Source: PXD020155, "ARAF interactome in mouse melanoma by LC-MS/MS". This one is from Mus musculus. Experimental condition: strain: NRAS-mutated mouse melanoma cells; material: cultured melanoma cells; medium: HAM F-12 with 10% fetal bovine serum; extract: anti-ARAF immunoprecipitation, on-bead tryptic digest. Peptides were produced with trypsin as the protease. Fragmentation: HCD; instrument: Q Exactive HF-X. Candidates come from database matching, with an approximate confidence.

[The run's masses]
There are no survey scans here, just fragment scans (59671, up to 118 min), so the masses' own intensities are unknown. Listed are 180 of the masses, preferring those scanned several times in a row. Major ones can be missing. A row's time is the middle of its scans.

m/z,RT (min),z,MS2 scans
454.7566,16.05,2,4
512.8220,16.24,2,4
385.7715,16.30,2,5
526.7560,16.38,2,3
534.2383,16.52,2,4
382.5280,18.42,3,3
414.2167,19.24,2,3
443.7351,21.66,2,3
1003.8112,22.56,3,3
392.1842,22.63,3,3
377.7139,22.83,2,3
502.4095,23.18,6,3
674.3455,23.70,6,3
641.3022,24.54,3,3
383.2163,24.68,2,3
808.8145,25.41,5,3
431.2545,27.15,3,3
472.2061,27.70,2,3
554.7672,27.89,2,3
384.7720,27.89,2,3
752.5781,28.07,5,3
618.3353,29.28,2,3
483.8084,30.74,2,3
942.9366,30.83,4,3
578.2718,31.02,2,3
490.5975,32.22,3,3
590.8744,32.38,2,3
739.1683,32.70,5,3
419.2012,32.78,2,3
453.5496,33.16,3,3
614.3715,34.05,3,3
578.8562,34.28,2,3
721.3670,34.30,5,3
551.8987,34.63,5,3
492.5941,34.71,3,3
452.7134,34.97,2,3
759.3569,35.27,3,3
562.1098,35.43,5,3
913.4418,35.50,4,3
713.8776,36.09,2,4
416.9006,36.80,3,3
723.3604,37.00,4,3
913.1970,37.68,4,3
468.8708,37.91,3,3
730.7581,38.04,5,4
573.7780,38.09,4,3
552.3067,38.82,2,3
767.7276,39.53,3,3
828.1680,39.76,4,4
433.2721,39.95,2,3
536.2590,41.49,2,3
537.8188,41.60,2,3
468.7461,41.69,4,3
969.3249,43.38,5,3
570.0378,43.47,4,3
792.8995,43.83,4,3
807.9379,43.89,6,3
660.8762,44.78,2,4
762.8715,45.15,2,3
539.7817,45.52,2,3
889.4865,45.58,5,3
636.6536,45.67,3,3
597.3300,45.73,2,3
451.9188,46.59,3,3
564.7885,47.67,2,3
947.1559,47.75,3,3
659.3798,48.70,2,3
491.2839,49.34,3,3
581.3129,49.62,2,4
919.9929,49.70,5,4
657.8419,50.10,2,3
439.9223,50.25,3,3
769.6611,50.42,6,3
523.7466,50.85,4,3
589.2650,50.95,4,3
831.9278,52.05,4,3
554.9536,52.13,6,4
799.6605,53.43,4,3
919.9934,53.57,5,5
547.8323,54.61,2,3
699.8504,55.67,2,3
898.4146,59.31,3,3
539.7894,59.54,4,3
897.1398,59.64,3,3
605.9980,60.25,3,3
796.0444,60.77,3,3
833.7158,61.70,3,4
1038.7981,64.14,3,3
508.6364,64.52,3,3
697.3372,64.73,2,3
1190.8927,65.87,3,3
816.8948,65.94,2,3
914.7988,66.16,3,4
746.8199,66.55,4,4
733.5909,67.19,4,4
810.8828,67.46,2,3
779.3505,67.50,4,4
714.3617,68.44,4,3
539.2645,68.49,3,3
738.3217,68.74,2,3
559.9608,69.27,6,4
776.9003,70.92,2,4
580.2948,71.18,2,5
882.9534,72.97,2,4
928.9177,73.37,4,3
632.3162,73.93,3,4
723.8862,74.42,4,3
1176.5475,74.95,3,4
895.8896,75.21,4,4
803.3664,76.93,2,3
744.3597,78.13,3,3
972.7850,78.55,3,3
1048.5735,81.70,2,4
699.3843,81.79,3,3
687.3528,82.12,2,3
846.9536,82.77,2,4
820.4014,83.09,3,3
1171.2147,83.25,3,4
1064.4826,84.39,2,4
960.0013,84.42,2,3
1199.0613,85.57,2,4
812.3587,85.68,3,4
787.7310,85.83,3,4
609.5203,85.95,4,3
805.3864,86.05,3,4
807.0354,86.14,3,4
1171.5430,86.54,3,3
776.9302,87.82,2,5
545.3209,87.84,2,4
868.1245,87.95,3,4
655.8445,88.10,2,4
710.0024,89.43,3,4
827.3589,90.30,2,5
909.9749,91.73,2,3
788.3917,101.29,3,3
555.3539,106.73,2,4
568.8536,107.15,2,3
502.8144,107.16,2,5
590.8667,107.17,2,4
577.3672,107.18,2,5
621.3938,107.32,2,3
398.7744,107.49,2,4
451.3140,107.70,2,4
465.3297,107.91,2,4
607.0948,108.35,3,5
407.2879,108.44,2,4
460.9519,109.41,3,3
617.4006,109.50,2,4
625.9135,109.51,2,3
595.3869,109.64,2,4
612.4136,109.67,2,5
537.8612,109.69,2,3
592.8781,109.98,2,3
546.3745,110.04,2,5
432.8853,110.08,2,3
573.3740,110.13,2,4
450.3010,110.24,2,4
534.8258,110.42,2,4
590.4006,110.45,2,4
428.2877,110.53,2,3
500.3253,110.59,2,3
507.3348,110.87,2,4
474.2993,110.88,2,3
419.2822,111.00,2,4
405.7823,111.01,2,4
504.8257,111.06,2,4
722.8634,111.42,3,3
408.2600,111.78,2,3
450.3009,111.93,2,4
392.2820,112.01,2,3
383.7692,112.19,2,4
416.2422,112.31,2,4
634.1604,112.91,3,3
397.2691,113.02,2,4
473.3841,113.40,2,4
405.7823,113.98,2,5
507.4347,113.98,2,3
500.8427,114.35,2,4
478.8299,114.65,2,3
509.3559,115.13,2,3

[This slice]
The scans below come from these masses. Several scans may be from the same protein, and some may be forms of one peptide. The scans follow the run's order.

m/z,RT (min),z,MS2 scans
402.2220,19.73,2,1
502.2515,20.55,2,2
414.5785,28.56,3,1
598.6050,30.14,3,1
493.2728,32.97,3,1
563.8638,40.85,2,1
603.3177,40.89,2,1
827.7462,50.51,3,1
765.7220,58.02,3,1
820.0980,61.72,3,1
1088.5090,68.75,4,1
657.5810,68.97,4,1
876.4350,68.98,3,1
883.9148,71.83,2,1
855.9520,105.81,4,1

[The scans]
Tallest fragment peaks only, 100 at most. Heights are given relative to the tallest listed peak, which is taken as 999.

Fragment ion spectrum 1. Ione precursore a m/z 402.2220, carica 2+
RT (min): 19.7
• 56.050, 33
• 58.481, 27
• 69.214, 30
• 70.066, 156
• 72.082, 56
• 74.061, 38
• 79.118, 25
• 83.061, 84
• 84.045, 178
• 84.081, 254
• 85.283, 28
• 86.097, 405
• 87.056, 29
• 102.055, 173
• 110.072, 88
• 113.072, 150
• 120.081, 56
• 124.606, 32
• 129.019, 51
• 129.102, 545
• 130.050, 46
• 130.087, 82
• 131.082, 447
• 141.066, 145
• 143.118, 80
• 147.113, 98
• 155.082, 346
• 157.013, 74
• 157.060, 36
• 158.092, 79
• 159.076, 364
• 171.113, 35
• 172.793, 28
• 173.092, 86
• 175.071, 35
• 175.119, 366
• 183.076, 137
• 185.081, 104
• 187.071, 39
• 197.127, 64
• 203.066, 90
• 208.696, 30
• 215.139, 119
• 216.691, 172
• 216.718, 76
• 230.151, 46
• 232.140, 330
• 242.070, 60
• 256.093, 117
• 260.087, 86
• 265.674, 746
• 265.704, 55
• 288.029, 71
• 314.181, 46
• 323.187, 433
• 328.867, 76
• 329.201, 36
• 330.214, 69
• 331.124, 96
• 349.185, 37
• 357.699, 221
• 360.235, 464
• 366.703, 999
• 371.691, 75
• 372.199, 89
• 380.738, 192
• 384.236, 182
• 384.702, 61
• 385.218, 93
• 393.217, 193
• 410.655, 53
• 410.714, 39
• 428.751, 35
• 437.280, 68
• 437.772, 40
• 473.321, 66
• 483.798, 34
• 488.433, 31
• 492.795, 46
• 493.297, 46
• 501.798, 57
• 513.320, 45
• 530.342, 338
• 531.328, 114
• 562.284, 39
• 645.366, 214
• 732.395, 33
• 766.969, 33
Annotation: y(1) +K = 147.113, y(3) +GR = 360.235, y(4) +L = 473.321, y(5) +G = 530.342, y(5)++ = 265.674, b(2) +EG = 187.071, b(4) +SG = 331.124, y(1)-H2O = 129.102, y(1)-NH3 = 130.087, b(3)-H2O = 256.093, a(1) = 102.055, a(2) = 159.076, precursor-H2O++ = 393.217, GLGR internal = 384.236, immonium E-H2O = 84.045, immonium K-NH3 = 84.081, immonium L/I = 86.097
Top hit: EGSGLGRK (toss-up)
Protein: RNA-binding protein 10 (Rbm10, Q99KG3) (or a close relative), if the peptide is right

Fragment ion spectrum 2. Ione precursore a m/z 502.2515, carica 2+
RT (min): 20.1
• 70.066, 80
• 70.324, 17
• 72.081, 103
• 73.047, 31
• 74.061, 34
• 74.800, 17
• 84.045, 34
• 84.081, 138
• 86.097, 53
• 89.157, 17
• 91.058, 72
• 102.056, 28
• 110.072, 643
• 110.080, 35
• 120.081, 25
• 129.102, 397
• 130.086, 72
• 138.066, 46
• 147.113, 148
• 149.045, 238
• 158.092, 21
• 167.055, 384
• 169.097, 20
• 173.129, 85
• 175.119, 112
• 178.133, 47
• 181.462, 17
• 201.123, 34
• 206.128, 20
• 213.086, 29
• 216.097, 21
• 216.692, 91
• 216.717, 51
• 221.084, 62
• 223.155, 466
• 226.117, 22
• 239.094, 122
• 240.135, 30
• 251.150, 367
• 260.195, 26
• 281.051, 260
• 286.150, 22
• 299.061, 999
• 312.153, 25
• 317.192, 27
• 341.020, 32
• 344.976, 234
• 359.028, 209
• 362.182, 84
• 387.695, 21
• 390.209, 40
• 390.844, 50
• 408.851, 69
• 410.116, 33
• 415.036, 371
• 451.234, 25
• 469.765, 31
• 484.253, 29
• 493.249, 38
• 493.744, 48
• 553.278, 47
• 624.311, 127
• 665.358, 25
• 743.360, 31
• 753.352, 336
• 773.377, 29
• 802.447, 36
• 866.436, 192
Annotation: y(1) +R = 175.119, y(3) +SQ = 390.209, y(4) +Y = 553.278, y(5) +A = 624.311, y(6) +E = 753.352, y(7) +L = 866.436, b(2) +HL = 251.150, b(4) +EA = 451.234, b(4)++ = 226.117, y(1)-NH3 = 158.092, y(2)-NH3 = 286.150, b(3)-H2O = 362.182, a(2) = 223.155, precursor-H2O++ = 493.249, precursor-NH3++ = 493.744, immonium E-H2O = 84.045, immonium L/I = 86.097, immonium E = 102.056, immonium H = 110.072
Top hit: HLEAYSQR (near certain)
Protein: Selenocysteine insertion sequence-binding protein 2 (Secisbp2, Q3U1C4)

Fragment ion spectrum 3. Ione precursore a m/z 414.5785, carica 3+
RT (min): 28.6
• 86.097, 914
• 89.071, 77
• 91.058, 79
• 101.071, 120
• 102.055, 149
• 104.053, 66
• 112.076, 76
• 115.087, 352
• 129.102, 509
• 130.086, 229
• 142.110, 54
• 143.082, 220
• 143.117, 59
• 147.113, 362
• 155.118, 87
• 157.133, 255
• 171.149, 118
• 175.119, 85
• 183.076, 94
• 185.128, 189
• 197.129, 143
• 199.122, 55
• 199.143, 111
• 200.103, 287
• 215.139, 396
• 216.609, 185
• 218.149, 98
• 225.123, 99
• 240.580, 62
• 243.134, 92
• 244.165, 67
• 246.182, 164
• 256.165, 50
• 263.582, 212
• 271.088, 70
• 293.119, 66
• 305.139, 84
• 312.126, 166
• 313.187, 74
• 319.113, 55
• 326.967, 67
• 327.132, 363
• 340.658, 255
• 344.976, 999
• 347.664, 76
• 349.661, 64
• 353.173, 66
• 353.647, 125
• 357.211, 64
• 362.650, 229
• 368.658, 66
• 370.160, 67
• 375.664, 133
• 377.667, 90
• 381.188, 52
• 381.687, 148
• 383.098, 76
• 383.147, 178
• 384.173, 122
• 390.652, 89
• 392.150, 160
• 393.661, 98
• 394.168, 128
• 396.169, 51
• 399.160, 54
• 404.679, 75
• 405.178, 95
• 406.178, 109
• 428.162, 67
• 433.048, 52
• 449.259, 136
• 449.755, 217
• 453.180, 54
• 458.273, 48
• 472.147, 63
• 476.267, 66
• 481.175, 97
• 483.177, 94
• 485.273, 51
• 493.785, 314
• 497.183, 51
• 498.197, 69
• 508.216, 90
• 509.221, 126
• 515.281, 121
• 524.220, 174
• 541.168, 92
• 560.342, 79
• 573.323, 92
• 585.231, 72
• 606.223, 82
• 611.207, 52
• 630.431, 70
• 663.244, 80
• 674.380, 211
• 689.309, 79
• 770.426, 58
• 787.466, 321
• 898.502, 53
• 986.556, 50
Annotation: y(1) +K = 147.113, y(2) +V = 246.182, y(5) +GKE = 560.342, y(6) +N = 674.380, y(7) +L = 787.466, y(9) +AQ = 986.556, y(9)++ = 493.785, b(2) +AA = 143.082, b(3) +I = 256.165, y(1)-H2O = 129.102, y(1)-NH3 = 130.086, y(3)-H2O = 357.211, y(8)-NH3 = 898.502, y(8)-H2O++ = 449.259, y(8)-NH3++ = 449.755, y(9)-NH3++ = 485.273, a(2) = 115.087, IAQ internal = 313.187, immonium L/I = 86.097, immonium Q = 101.071, immonium E = 102.055
Top hit: AAIAQLNGKEVK (near certain)
Protein: RNA-binding protein 14 (Rbm14, Q8C2Q3)

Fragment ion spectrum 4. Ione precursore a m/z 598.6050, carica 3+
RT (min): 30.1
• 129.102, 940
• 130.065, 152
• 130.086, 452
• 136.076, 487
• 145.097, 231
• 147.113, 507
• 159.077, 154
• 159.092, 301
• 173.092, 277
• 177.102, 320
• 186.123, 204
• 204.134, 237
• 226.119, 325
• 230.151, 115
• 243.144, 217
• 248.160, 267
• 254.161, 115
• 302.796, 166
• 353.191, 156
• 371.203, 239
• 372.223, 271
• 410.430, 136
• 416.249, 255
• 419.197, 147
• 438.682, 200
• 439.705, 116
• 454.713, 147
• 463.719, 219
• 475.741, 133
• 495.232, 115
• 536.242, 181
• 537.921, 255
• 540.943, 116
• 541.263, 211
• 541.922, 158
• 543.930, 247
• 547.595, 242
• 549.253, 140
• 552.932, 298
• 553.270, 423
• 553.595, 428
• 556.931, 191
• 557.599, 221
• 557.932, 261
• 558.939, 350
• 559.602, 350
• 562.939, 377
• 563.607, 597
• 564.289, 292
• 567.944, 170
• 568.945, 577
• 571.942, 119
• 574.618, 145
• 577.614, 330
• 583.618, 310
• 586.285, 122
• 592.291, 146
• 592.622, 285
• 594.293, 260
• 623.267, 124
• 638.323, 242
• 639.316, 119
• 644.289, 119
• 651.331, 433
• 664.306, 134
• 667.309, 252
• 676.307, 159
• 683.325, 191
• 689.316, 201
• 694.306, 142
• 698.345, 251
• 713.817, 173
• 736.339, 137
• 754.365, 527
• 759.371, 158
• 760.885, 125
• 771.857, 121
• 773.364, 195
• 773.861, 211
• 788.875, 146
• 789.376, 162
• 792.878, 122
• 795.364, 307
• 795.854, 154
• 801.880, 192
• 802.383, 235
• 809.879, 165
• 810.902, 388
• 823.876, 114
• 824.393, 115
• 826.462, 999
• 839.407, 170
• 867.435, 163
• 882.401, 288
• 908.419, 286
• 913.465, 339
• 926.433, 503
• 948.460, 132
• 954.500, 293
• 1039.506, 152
Annotation: y(1) +K = 147.113, y(5) = 564.289, y(6) +S = 651.331, y(13)++ = 713.817, y(14)++ +Y = 795.364, y(1)-H2O = 129.102, y(1)-NH3 = 130.086, y(3)-H2O = 372.223, a(2) = 177.102, immonium Y = 136.076, immonium W = 159.092
Top hit: GFYDKDSSGWSSSKDK (very likely)
Protein: ATP-dependent RNA helicase DDX3X (Ddx3x, Q62167)

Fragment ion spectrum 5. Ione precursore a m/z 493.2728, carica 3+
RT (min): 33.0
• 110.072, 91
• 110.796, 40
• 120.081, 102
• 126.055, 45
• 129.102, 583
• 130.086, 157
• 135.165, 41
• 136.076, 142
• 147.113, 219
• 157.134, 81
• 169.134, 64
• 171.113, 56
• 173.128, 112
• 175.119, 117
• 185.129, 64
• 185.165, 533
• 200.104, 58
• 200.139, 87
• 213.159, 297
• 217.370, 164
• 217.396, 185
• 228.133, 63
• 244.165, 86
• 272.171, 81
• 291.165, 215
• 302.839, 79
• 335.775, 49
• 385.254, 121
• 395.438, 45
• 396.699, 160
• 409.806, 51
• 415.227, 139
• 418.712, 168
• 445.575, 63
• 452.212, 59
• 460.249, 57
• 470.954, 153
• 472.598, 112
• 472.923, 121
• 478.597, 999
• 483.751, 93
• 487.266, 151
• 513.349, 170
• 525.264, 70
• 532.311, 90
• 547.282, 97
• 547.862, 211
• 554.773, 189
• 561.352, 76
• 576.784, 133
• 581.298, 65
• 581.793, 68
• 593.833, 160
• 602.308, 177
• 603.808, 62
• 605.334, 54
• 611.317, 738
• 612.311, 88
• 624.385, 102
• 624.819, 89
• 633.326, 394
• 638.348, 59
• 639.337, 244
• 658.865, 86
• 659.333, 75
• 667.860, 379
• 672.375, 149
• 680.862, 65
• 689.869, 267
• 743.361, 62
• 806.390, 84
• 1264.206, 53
Annotation: y(1) +R = 175.119, y(2) +P = 272.171, y(3) +L = 385.254, y(4) +K = 513.349, y(8)++ = 483.751, y(10)++ +GE = 576.784, y(11)++ +L = 633.326, y(12)++ +L = 689.869, y(12)+++ = 460.249, b(2) +VL = 213.159, b(10)++ = 547.282, y(11)-NH3++ = 624.819, y(12)-H2O++ = 680.862, a(2) = 185.165, precursor-H2O+++ = 487.266
Top hit: VLLGETGKEKLPR with a calcium ion in place of two protons (+37.947 Da) (unlocalised) (very likely)
Protein: Small ribosomal subunit protein uS17 (Rps11, P62281)

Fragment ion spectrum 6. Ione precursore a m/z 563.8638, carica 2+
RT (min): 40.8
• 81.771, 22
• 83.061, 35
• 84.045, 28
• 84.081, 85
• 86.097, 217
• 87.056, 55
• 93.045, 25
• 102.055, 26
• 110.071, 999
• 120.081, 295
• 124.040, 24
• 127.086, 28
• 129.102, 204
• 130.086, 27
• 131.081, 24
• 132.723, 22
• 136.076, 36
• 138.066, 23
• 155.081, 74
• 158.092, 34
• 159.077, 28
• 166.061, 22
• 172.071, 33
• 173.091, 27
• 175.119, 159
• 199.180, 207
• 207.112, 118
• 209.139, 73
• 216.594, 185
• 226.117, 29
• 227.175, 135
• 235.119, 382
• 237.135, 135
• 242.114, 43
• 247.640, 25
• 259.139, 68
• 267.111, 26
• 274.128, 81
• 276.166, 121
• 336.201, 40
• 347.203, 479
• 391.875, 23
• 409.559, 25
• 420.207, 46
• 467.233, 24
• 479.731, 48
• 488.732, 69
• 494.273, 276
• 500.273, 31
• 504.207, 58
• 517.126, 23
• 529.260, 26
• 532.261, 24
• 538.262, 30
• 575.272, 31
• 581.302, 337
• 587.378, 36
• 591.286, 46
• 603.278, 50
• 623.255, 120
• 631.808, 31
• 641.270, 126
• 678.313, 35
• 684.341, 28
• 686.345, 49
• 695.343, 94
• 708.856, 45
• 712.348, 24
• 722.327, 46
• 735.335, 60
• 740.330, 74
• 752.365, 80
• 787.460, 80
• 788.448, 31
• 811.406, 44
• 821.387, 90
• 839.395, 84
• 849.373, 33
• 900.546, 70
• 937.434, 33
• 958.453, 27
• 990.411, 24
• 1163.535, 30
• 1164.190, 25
Annotation: -
Top hit: no peptide assigned
Several fragments fit a peptide of similar m/z: HPGSFDVVHVKDANGNSFATR, 4+, precursor 564.53. Ions: y(1) = 175.119, b(2) = 235.119, y(2) = 276.166, y(3) = 347.203, y(4) = 494.273, y(5) = 581.302, b(6) = 641.270, y(6) = 695.343, y(7) = 752.365

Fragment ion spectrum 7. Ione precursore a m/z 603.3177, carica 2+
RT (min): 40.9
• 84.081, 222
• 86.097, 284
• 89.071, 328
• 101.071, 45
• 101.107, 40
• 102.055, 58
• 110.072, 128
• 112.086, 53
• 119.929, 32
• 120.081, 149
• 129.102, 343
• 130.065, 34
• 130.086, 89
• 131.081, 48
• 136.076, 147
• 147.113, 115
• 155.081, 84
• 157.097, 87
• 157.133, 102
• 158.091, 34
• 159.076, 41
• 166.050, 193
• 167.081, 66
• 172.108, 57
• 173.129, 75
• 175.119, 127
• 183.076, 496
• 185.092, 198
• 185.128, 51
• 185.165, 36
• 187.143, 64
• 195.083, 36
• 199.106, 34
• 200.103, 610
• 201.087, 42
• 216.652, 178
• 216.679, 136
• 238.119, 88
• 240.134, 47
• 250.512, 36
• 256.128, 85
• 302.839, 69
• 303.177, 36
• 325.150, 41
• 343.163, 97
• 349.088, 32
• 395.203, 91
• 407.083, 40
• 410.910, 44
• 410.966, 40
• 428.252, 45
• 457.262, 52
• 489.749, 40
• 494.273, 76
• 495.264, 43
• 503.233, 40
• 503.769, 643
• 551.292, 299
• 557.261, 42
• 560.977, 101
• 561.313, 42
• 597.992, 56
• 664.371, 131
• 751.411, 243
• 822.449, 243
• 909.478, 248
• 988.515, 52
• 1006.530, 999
Annotation: y(1) +R = 175.119, y(3) +GY = 395.203, y(4) +V = 494.273, y(5) +G = 551.292, y(6) +L = 664.371, y(7) +S = 751.411, y(8) +A = 822.449, y(9) +S = 909.478, y(10) +P = 1006.530, y(10)++ = 503.769, b(2) +AQ = 200.103, y(1)-NH3 = 158.091, y(10)-H2O = 988.515, b(2)-NH3 = 183.076, a(2) = 172.108, GV-CO internal = 129.102, SA-CO internal = 131.081, GV internal = 157.097, SA internal = 159.076, PS-H2O internal = 167.081, PS internal = 185.092, PSA-H2O internal = 238.119, PSA internal = 256.128, PSAS internal = 343.163, immonium L/I = 86.097, immonium Q = 101.071, immonium R-NH3 = 112.086, immonium Y = 136.076
Top hit: AQPSASLGVGYR (near certain)
Protein: RNA-binding protein 14 (Rbm14, Q8C2Q3)

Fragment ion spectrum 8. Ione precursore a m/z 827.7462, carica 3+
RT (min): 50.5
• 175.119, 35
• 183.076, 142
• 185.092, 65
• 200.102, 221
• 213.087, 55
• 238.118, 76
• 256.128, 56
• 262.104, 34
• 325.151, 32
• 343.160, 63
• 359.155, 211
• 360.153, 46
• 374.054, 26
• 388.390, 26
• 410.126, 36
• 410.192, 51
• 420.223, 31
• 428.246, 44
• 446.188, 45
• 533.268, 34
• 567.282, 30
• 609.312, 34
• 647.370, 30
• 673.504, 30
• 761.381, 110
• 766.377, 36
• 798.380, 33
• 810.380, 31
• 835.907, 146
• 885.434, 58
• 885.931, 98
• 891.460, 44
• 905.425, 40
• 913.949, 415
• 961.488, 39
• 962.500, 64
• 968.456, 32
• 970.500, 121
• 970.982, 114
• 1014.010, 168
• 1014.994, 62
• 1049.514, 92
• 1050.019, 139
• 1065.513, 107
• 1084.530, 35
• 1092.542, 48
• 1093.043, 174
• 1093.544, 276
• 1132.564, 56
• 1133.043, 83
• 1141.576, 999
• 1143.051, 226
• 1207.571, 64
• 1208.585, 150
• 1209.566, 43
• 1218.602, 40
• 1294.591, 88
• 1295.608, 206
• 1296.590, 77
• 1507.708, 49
Relative to scan 7, this peptide measures about 1275.60 Da heavier. The peaks in common include scan 7's b(2) and y(1). Shifted by that mass, divided by the ion's charge: that scan's y(10)++ to 1141.576 (y(22)++ here).
Annotation: y(1) +R = 175.119, y(5) = 567.282, y(7) +AQ = 766.377, y(9) +MA = 968.456, y(10) +P = 1065.513, y(10)++ = 533.268, y(15)++ = 835.907, y(16)++ +V = 885.434, y(17)++ +G = 913.949, y(18)++ +L = 970.500, y(19)++ +S = 1014.010, y(20)++ +A = 1049.514, y(21)++ +S = 1093.043, y(22)++ +P = 1141.576, y(22)+++ = 761.381, b(2) +AQ = 200.102, y(14)-H2O++ = 798.380, y(17)-NH3++ = 905.425, y(18)-H2O++ = 961.488, y(21)-NH3++ = 1084.530, y(22)-H2O++ = 1132.564, y(22)-NH3++ = 1133.043, b(2)-NH3 = 183.076, PS internal = 185.092, PSA-H2O internal = 238.118, PSA internal = 256.128, PSAS internal = 343.160, y(16)++ isotope = 885.931, y(20)++ isotope = 1050.019, y(21)++ isotope = 1093.544
Top hit: AQPSASLGVGYRTQPMAAQAASYR (near certain)
Protein: RNA-binding protein 14 (Rbm14, Q8C2Q3)
Looks chimeric with: RIITYNEAMDSPDQ, 2+, precursor 826.89. Ions: y(2) = 262.104, y(3) = 359.155, y(4) = 446.188, b(9) = 1092.542, b(10) = 1207.571

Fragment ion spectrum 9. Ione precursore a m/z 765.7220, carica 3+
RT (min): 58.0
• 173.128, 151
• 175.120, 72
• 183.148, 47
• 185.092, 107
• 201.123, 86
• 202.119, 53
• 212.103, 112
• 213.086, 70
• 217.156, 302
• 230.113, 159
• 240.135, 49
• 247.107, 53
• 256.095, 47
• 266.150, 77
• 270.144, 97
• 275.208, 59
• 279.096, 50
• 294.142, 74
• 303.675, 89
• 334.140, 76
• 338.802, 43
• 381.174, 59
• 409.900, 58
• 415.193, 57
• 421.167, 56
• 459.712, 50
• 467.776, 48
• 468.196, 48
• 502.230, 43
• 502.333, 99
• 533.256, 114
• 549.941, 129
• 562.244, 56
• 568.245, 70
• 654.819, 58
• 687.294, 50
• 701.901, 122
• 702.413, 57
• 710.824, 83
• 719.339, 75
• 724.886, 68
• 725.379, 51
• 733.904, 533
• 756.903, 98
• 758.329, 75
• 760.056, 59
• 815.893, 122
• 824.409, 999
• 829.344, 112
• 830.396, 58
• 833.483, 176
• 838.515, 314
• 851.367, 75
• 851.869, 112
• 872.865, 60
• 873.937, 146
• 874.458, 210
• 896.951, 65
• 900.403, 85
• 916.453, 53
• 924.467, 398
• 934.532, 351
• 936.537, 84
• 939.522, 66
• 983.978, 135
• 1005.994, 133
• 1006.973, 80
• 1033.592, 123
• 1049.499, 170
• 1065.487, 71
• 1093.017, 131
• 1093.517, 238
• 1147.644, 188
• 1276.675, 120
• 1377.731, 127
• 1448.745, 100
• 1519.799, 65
Annotation: y(2) +KK = 275.208, y(4) +NL = 502.333, y(7) +SMI = 833.483, y(8) +T = 934.532, y(8)++ = 467.776, y(9) +V = 1033.592, y(10) +N = 1147.644, y(11) +E = 1276.675, y(12) +T = 1377.731, y(13) +A = 1448.745, y(13)++ = 724.886, y(14) +A = 1519.799, y(17)++ +DSA = 896.951, y(19)++ +SS = 983.978, b(2) +QT = 230.113, b(2)-H2O = 212.103, b(2)-NH3 = 213.086, b(7)-H2O = 687.294, b(8)-H2O = 758.329, b(10)-H2O = 900.403, a(2) = 202.119, precursor-NH3+++ = 760.056
Top hit: QTVSSDSAAATENVTSMINLKK (near certain)
Protein: Selenocysteine insertion sequence-binding protein 2 (Secisbp2, Q3U1C4)

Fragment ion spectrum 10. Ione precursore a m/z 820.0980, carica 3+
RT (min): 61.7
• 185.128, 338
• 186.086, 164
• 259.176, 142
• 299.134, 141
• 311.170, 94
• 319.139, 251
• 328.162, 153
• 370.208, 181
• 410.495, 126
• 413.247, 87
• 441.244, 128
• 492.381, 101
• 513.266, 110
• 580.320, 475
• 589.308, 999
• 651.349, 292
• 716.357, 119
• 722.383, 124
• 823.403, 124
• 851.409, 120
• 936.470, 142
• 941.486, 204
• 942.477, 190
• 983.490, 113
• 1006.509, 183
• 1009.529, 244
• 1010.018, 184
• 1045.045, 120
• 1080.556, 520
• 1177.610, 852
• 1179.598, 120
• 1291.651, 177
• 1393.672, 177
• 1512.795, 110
Annotation: y(5) = 580.320, y(6) +A = 651.349, y(7) +A = 722.383, y(9) +NF = 983.490, y(10) +P = 1080.556, y(11) +P = 1177.610, y(11)++ = 589.308, y(12) +N = 1291.651, y(19)++ = 1009.529, y(20)++ +A = 1045.045, b(2) +AI = 185.128, b(4) +GQ = 370.208, b(5) +A = 441.244, b(10)-NH3 = 936.470, a(5) = 413.247, GQ internal = 186.086, PSN internal = 299.134, PSNLT internal = 513.266
Top hit: AIGQAPSNLTITNPPNFAAPQAHK (very likely)
Protein: Nuclear receptor coactivator 6 (Ncoa6, Q9JL19)

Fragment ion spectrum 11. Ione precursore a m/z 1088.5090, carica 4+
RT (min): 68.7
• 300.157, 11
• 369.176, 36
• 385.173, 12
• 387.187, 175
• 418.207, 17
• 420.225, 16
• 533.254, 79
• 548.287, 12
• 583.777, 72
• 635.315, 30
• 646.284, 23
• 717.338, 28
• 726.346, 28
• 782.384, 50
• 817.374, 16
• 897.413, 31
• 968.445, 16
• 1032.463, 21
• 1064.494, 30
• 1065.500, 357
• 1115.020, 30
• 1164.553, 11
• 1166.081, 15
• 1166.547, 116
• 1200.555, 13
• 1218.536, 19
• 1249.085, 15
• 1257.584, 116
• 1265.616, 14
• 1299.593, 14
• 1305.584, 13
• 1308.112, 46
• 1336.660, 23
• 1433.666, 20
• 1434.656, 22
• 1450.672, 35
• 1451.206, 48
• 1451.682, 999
Annotation: -
Top hit: no peptide assigned

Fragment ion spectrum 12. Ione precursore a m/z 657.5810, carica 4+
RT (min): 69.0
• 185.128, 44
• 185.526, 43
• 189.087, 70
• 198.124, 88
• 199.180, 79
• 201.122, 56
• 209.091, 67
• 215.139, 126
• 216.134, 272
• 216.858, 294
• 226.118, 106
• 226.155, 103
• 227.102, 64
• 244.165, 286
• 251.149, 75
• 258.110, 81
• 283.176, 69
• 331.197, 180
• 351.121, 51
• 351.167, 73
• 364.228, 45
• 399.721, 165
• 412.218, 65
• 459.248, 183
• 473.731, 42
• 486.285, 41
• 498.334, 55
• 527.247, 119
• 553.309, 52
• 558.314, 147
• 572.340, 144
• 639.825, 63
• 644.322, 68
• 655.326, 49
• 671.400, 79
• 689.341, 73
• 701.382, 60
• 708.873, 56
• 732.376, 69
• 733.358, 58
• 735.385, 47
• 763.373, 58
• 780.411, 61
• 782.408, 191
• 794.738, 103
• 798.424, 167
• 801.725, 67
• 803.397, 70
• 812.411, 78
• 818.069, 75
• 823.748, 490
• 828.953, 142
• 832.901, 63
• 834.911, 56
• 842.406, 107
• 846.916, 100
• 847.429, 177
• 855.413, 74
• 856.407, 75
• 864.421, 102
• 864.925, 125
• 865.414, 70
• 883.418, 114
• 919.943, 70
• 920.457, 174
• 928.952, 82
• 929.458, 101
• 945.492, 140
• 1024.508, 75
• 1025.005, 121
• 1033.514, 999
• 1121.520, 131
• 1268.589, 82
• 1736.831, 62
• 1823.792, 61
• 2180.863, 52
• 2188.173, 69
Annotation: y(2) +PK = 244.165, y(3) +S = 331.197, y(4) +Q = 459.248, y(5) +L = 572.340, y(6) +E = 701.382, y(7) +P = 798.424, y(7)++ = 399.721, y(8) +F = 945.492, y(12)++ = 708.873, y(13)++ +F = 782.408, y(14)++ +E = 846.916, y(15)++ +F = 920.457, y(17)++ +PE = 1033.514, y(17)+++ = 689.341, y(20)+++ +TSK = 794.738, y(21)+++ +S = 823.748, y(22)+++ +A = 847.429, y(2)-H2O = 226.155, y(7)-H2O = 780.411, y(17)-H2O++ = 1024.508, y(17)-NH3++ = 1025.005, b(15)-H2O++ = 832.901, ST internal = 189.087, SK-H2O internal = 198.124, PE-H2O internal = 209.091, SK internal = 216.134, PE internal = 227.102
Top hit: SASTSKPEFEFSRLDFPELQSPK (near certain)
Protein: Selenocysteine insertion sequence-binding protein 2 (Secisbp2, Q3U1C4)

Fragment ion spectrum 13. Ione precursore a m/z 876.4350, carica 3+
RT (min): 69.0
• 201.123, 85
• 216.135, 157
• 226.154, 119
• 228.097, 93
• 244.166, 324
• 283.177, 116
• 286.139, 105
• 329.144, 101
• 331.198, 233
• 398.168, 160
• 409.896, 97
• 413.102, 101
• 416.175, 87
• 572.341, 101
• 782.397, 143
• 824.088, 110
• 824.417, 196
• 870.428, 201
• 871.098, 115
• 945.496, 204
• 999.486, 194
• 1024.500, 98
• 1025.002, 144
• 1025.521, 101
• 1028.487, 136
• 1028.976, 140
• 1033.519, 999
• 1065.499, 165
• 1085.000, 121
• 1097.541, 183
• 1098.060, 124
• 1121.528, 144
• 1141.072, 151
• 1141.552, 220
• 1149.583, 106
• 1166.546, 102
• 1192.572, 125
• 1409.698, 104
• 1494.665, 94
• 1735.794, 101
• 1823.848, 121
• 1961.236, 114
Same neutral mass as scan 12, in a different charge state and at about the same time. Shared peaks include scan 12's y(2), y(3), y(5), y(8), y(13)++ and y(17)++.
Annotation: y(2) +PK = 244.166, y(3) +S = 331.198, y(5) +LQ = 572.341, y(8) +FPE = 945.496, y(13)++ = 782.397, y(17)++ = 1033.519, y(18)++ +K = 1097.541, y(19)++ +S = 1141.072, b(18)++ = 1028.487, b(21)++ +LQS = 1192.572, y(2)-H2O = 226.154, y(17)-H2O++ = 1024.500, y(17)-NH3++ = 1025.002, b(3)-H2O = 228.097, b(4)-H2O = 329.144, b(5)-H2O = 416.175, precursor-H2O+++ = 870.428, SK internal = 216.135
Top hit: SASTSKPEFEFSRLDFPELQSPK (very likely)
Protein: Selenocysteine insertion sequence-binding protein 2 (Secisbp2, Q3U1C4)

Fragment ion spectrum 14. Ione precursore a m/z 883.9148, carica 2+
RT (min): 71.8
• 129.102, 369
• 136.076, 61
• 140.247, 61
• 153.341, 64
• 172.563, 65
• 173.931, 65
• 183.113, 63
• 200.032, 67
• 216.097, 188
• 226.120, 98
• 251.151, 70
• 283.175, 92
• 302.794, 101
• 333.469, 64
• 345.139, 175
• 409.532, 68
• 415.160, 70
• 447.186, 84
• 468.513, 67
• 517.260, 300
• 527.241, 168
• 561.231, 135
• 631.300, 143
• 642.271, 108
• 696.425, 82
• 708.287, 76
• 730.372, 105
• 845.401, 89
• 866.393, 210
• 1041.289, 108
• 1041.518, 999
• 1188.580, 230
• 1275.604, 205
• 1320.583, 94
Annotation: y(5) = 517.260, y(6) +N = 631.300, y(7) +V = 730.372, y(8) +D = 845.401, y(10) +PV = 1041.518, y(11) +F = 1188.580, y(12) +S = 1275.604, b(2) +SQ = 216.097, b(3) +E = 345.139, y(1)-H2O = 129.102, b(5)-H2O = 561.231, b(6)-H2O = 708.287
Top hit: SQEFSFPVDVNPASDK (near certain)
Protein: Ankyrin repeat and KH domain containing 1 (Ankhd1, E9PUR0)

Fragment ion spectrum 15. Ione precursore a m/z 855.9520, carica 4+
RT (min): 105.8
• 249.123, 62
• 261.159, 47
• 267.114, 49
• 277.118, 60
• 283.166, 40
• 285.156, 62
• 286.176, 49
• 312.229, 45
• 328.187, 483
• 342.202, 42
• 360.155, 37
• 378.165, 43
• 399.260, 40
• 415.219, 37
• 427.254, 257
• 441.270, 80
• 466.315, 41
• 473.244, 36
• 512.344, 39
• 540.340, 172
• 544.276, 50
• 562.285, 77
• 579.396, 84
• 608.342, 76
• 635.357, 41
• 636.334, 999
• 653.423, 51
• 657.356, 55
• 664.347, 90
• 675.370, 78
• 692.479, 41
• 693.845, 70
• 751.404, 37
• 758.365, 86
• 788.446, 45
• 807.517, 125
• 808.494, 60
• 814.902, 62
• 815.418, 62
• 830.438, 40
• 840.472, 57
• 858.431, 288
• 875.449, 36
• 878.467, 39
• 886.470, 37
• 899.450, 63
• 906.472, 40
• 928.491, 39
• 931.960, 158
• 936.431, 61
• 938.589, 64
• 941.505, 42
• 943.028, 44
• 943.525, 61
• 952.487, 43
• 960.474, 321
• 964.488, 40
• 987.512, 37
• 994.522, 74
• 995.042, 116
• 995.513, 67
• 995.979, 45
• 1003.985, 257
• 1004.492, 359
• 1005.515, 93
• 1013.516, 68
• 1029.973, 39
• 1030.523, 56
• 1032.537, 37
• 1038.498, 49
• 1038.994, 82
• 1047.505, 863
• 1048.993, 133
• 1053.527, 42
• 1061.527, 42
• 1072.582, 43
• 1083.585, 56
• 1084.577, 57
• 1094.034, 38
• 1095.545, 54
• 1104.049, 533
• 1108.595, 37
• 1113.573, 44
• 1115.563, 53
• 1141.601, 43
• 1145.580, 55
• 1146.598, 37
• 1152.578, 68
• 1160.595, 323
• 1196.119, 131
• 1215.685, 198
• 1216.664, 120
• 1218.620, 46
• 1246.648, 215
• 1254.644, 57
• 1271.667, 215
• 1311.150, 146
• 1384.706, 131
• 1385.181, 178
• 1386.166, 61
Annotation: y(10) = 1271.667, y(10)++ = 636.334, y(11)++ +D = 693.845, y(12)++ +E = 758.365, y(13)++ +L = 814.902, y(14)++ +S = 858.431, y(15)++ +F = 931.960, y(16)++ +G = 960.474, y(17)++ +S = 1003.985, y(18)++ +S = 1047.505, y(19)++ +L = 1104.049, y(20)++ +L = 1160.595, y(21)++ +A = 1196.119, y(22)++ +T = 1246.648, y(23)++ +E = 1311.150, y(24)++ +F = 1384.706, b(3) +DLV = 328.187, b(4) +V = 427.254, b(5) +L = 540.340, b(6) +L = 653.423, y(7)-NH3 = 928.491, y(10)-NH3 = 1254.644, y(18)-H2O++ = 1038.498, y(18)-NH3++ = 1038.994, y(19)-NH3++ = 1095.545, a(4) = 399.260, a(5) = 512.344, FE-CO internal = 249.123, LF internal = 261.159, FE internal = 277.118, TAL internal = 286.176, LVV internal = 312.229, FET-H2O internal = 360.155, FET internal = 378.165, ETAL internal = 415.219, y(17)++ isotope = 1004.492
Top hit: DLVVLLFETALLSSGFSLEDPQTHSNRIYR (near certain)
Protein: Heat shock protein HSP 90-beta (Hsp90ab1, P11499)

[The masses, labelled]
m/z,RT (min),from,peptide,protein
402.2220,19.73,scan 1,EGSGLGRK (uncertain),"Rbm10 (or a close relative), if the peptide is right"
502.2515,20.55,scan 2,HLEAYSQR,Secisbp2
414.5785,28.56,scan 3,AAIAQLNGKEVK,Rbm14
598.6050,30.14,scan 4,GFYDKDSSGWSSSKDK,Ddx3x
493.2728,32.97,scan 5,"VLLGETGKEKLPR and a calcium ion in place of two protons (+37.947 Da), position not fixed by the fragments",Rps11
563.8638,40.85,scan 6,no label,-
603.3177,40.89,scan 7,AQPSASLGVGYR,Rbm14
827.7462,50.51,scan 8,AQPSASLGVGYRTQPMAAQAASYR,Rbm14
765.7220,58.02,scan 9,QTVSSDSAAATENVTSMINLKK,Secisbp2
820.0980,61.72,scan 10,AIGQAPSNLTITNPPNFAAPQAHK,Ncoa6
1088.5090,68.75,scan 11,no label,-
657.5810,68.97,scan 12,SASTSKPEFEFSRLDFPELQSPK,Secisbp2
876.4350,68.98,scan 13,SASTSKPEFEFSRLDFPELQSPK,Secisbp2
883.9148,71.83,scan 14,SQEFSFPVDVNPASDK,Ankhd1
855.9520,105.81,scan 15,DLVVLLFETALLSSGFSLEDPQTHSNRIYR,Hsp90ab1

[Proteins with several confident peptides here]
- Scans 2, 9, 12 and 13: 3 peptides of Selenocysteine insertion sequence-binding protein 2 (Secisbp2, Q3U1C4). These scans cover residues 209-231, 308-329 and 831-838 of its 858 residues.
- Scans 3, 7 and 8: 3 peptides of RNA-binding protein 14 (Rbm14, Q8C2Q3). These scans cover residues 127-138 and 251-274 of its 669 residues.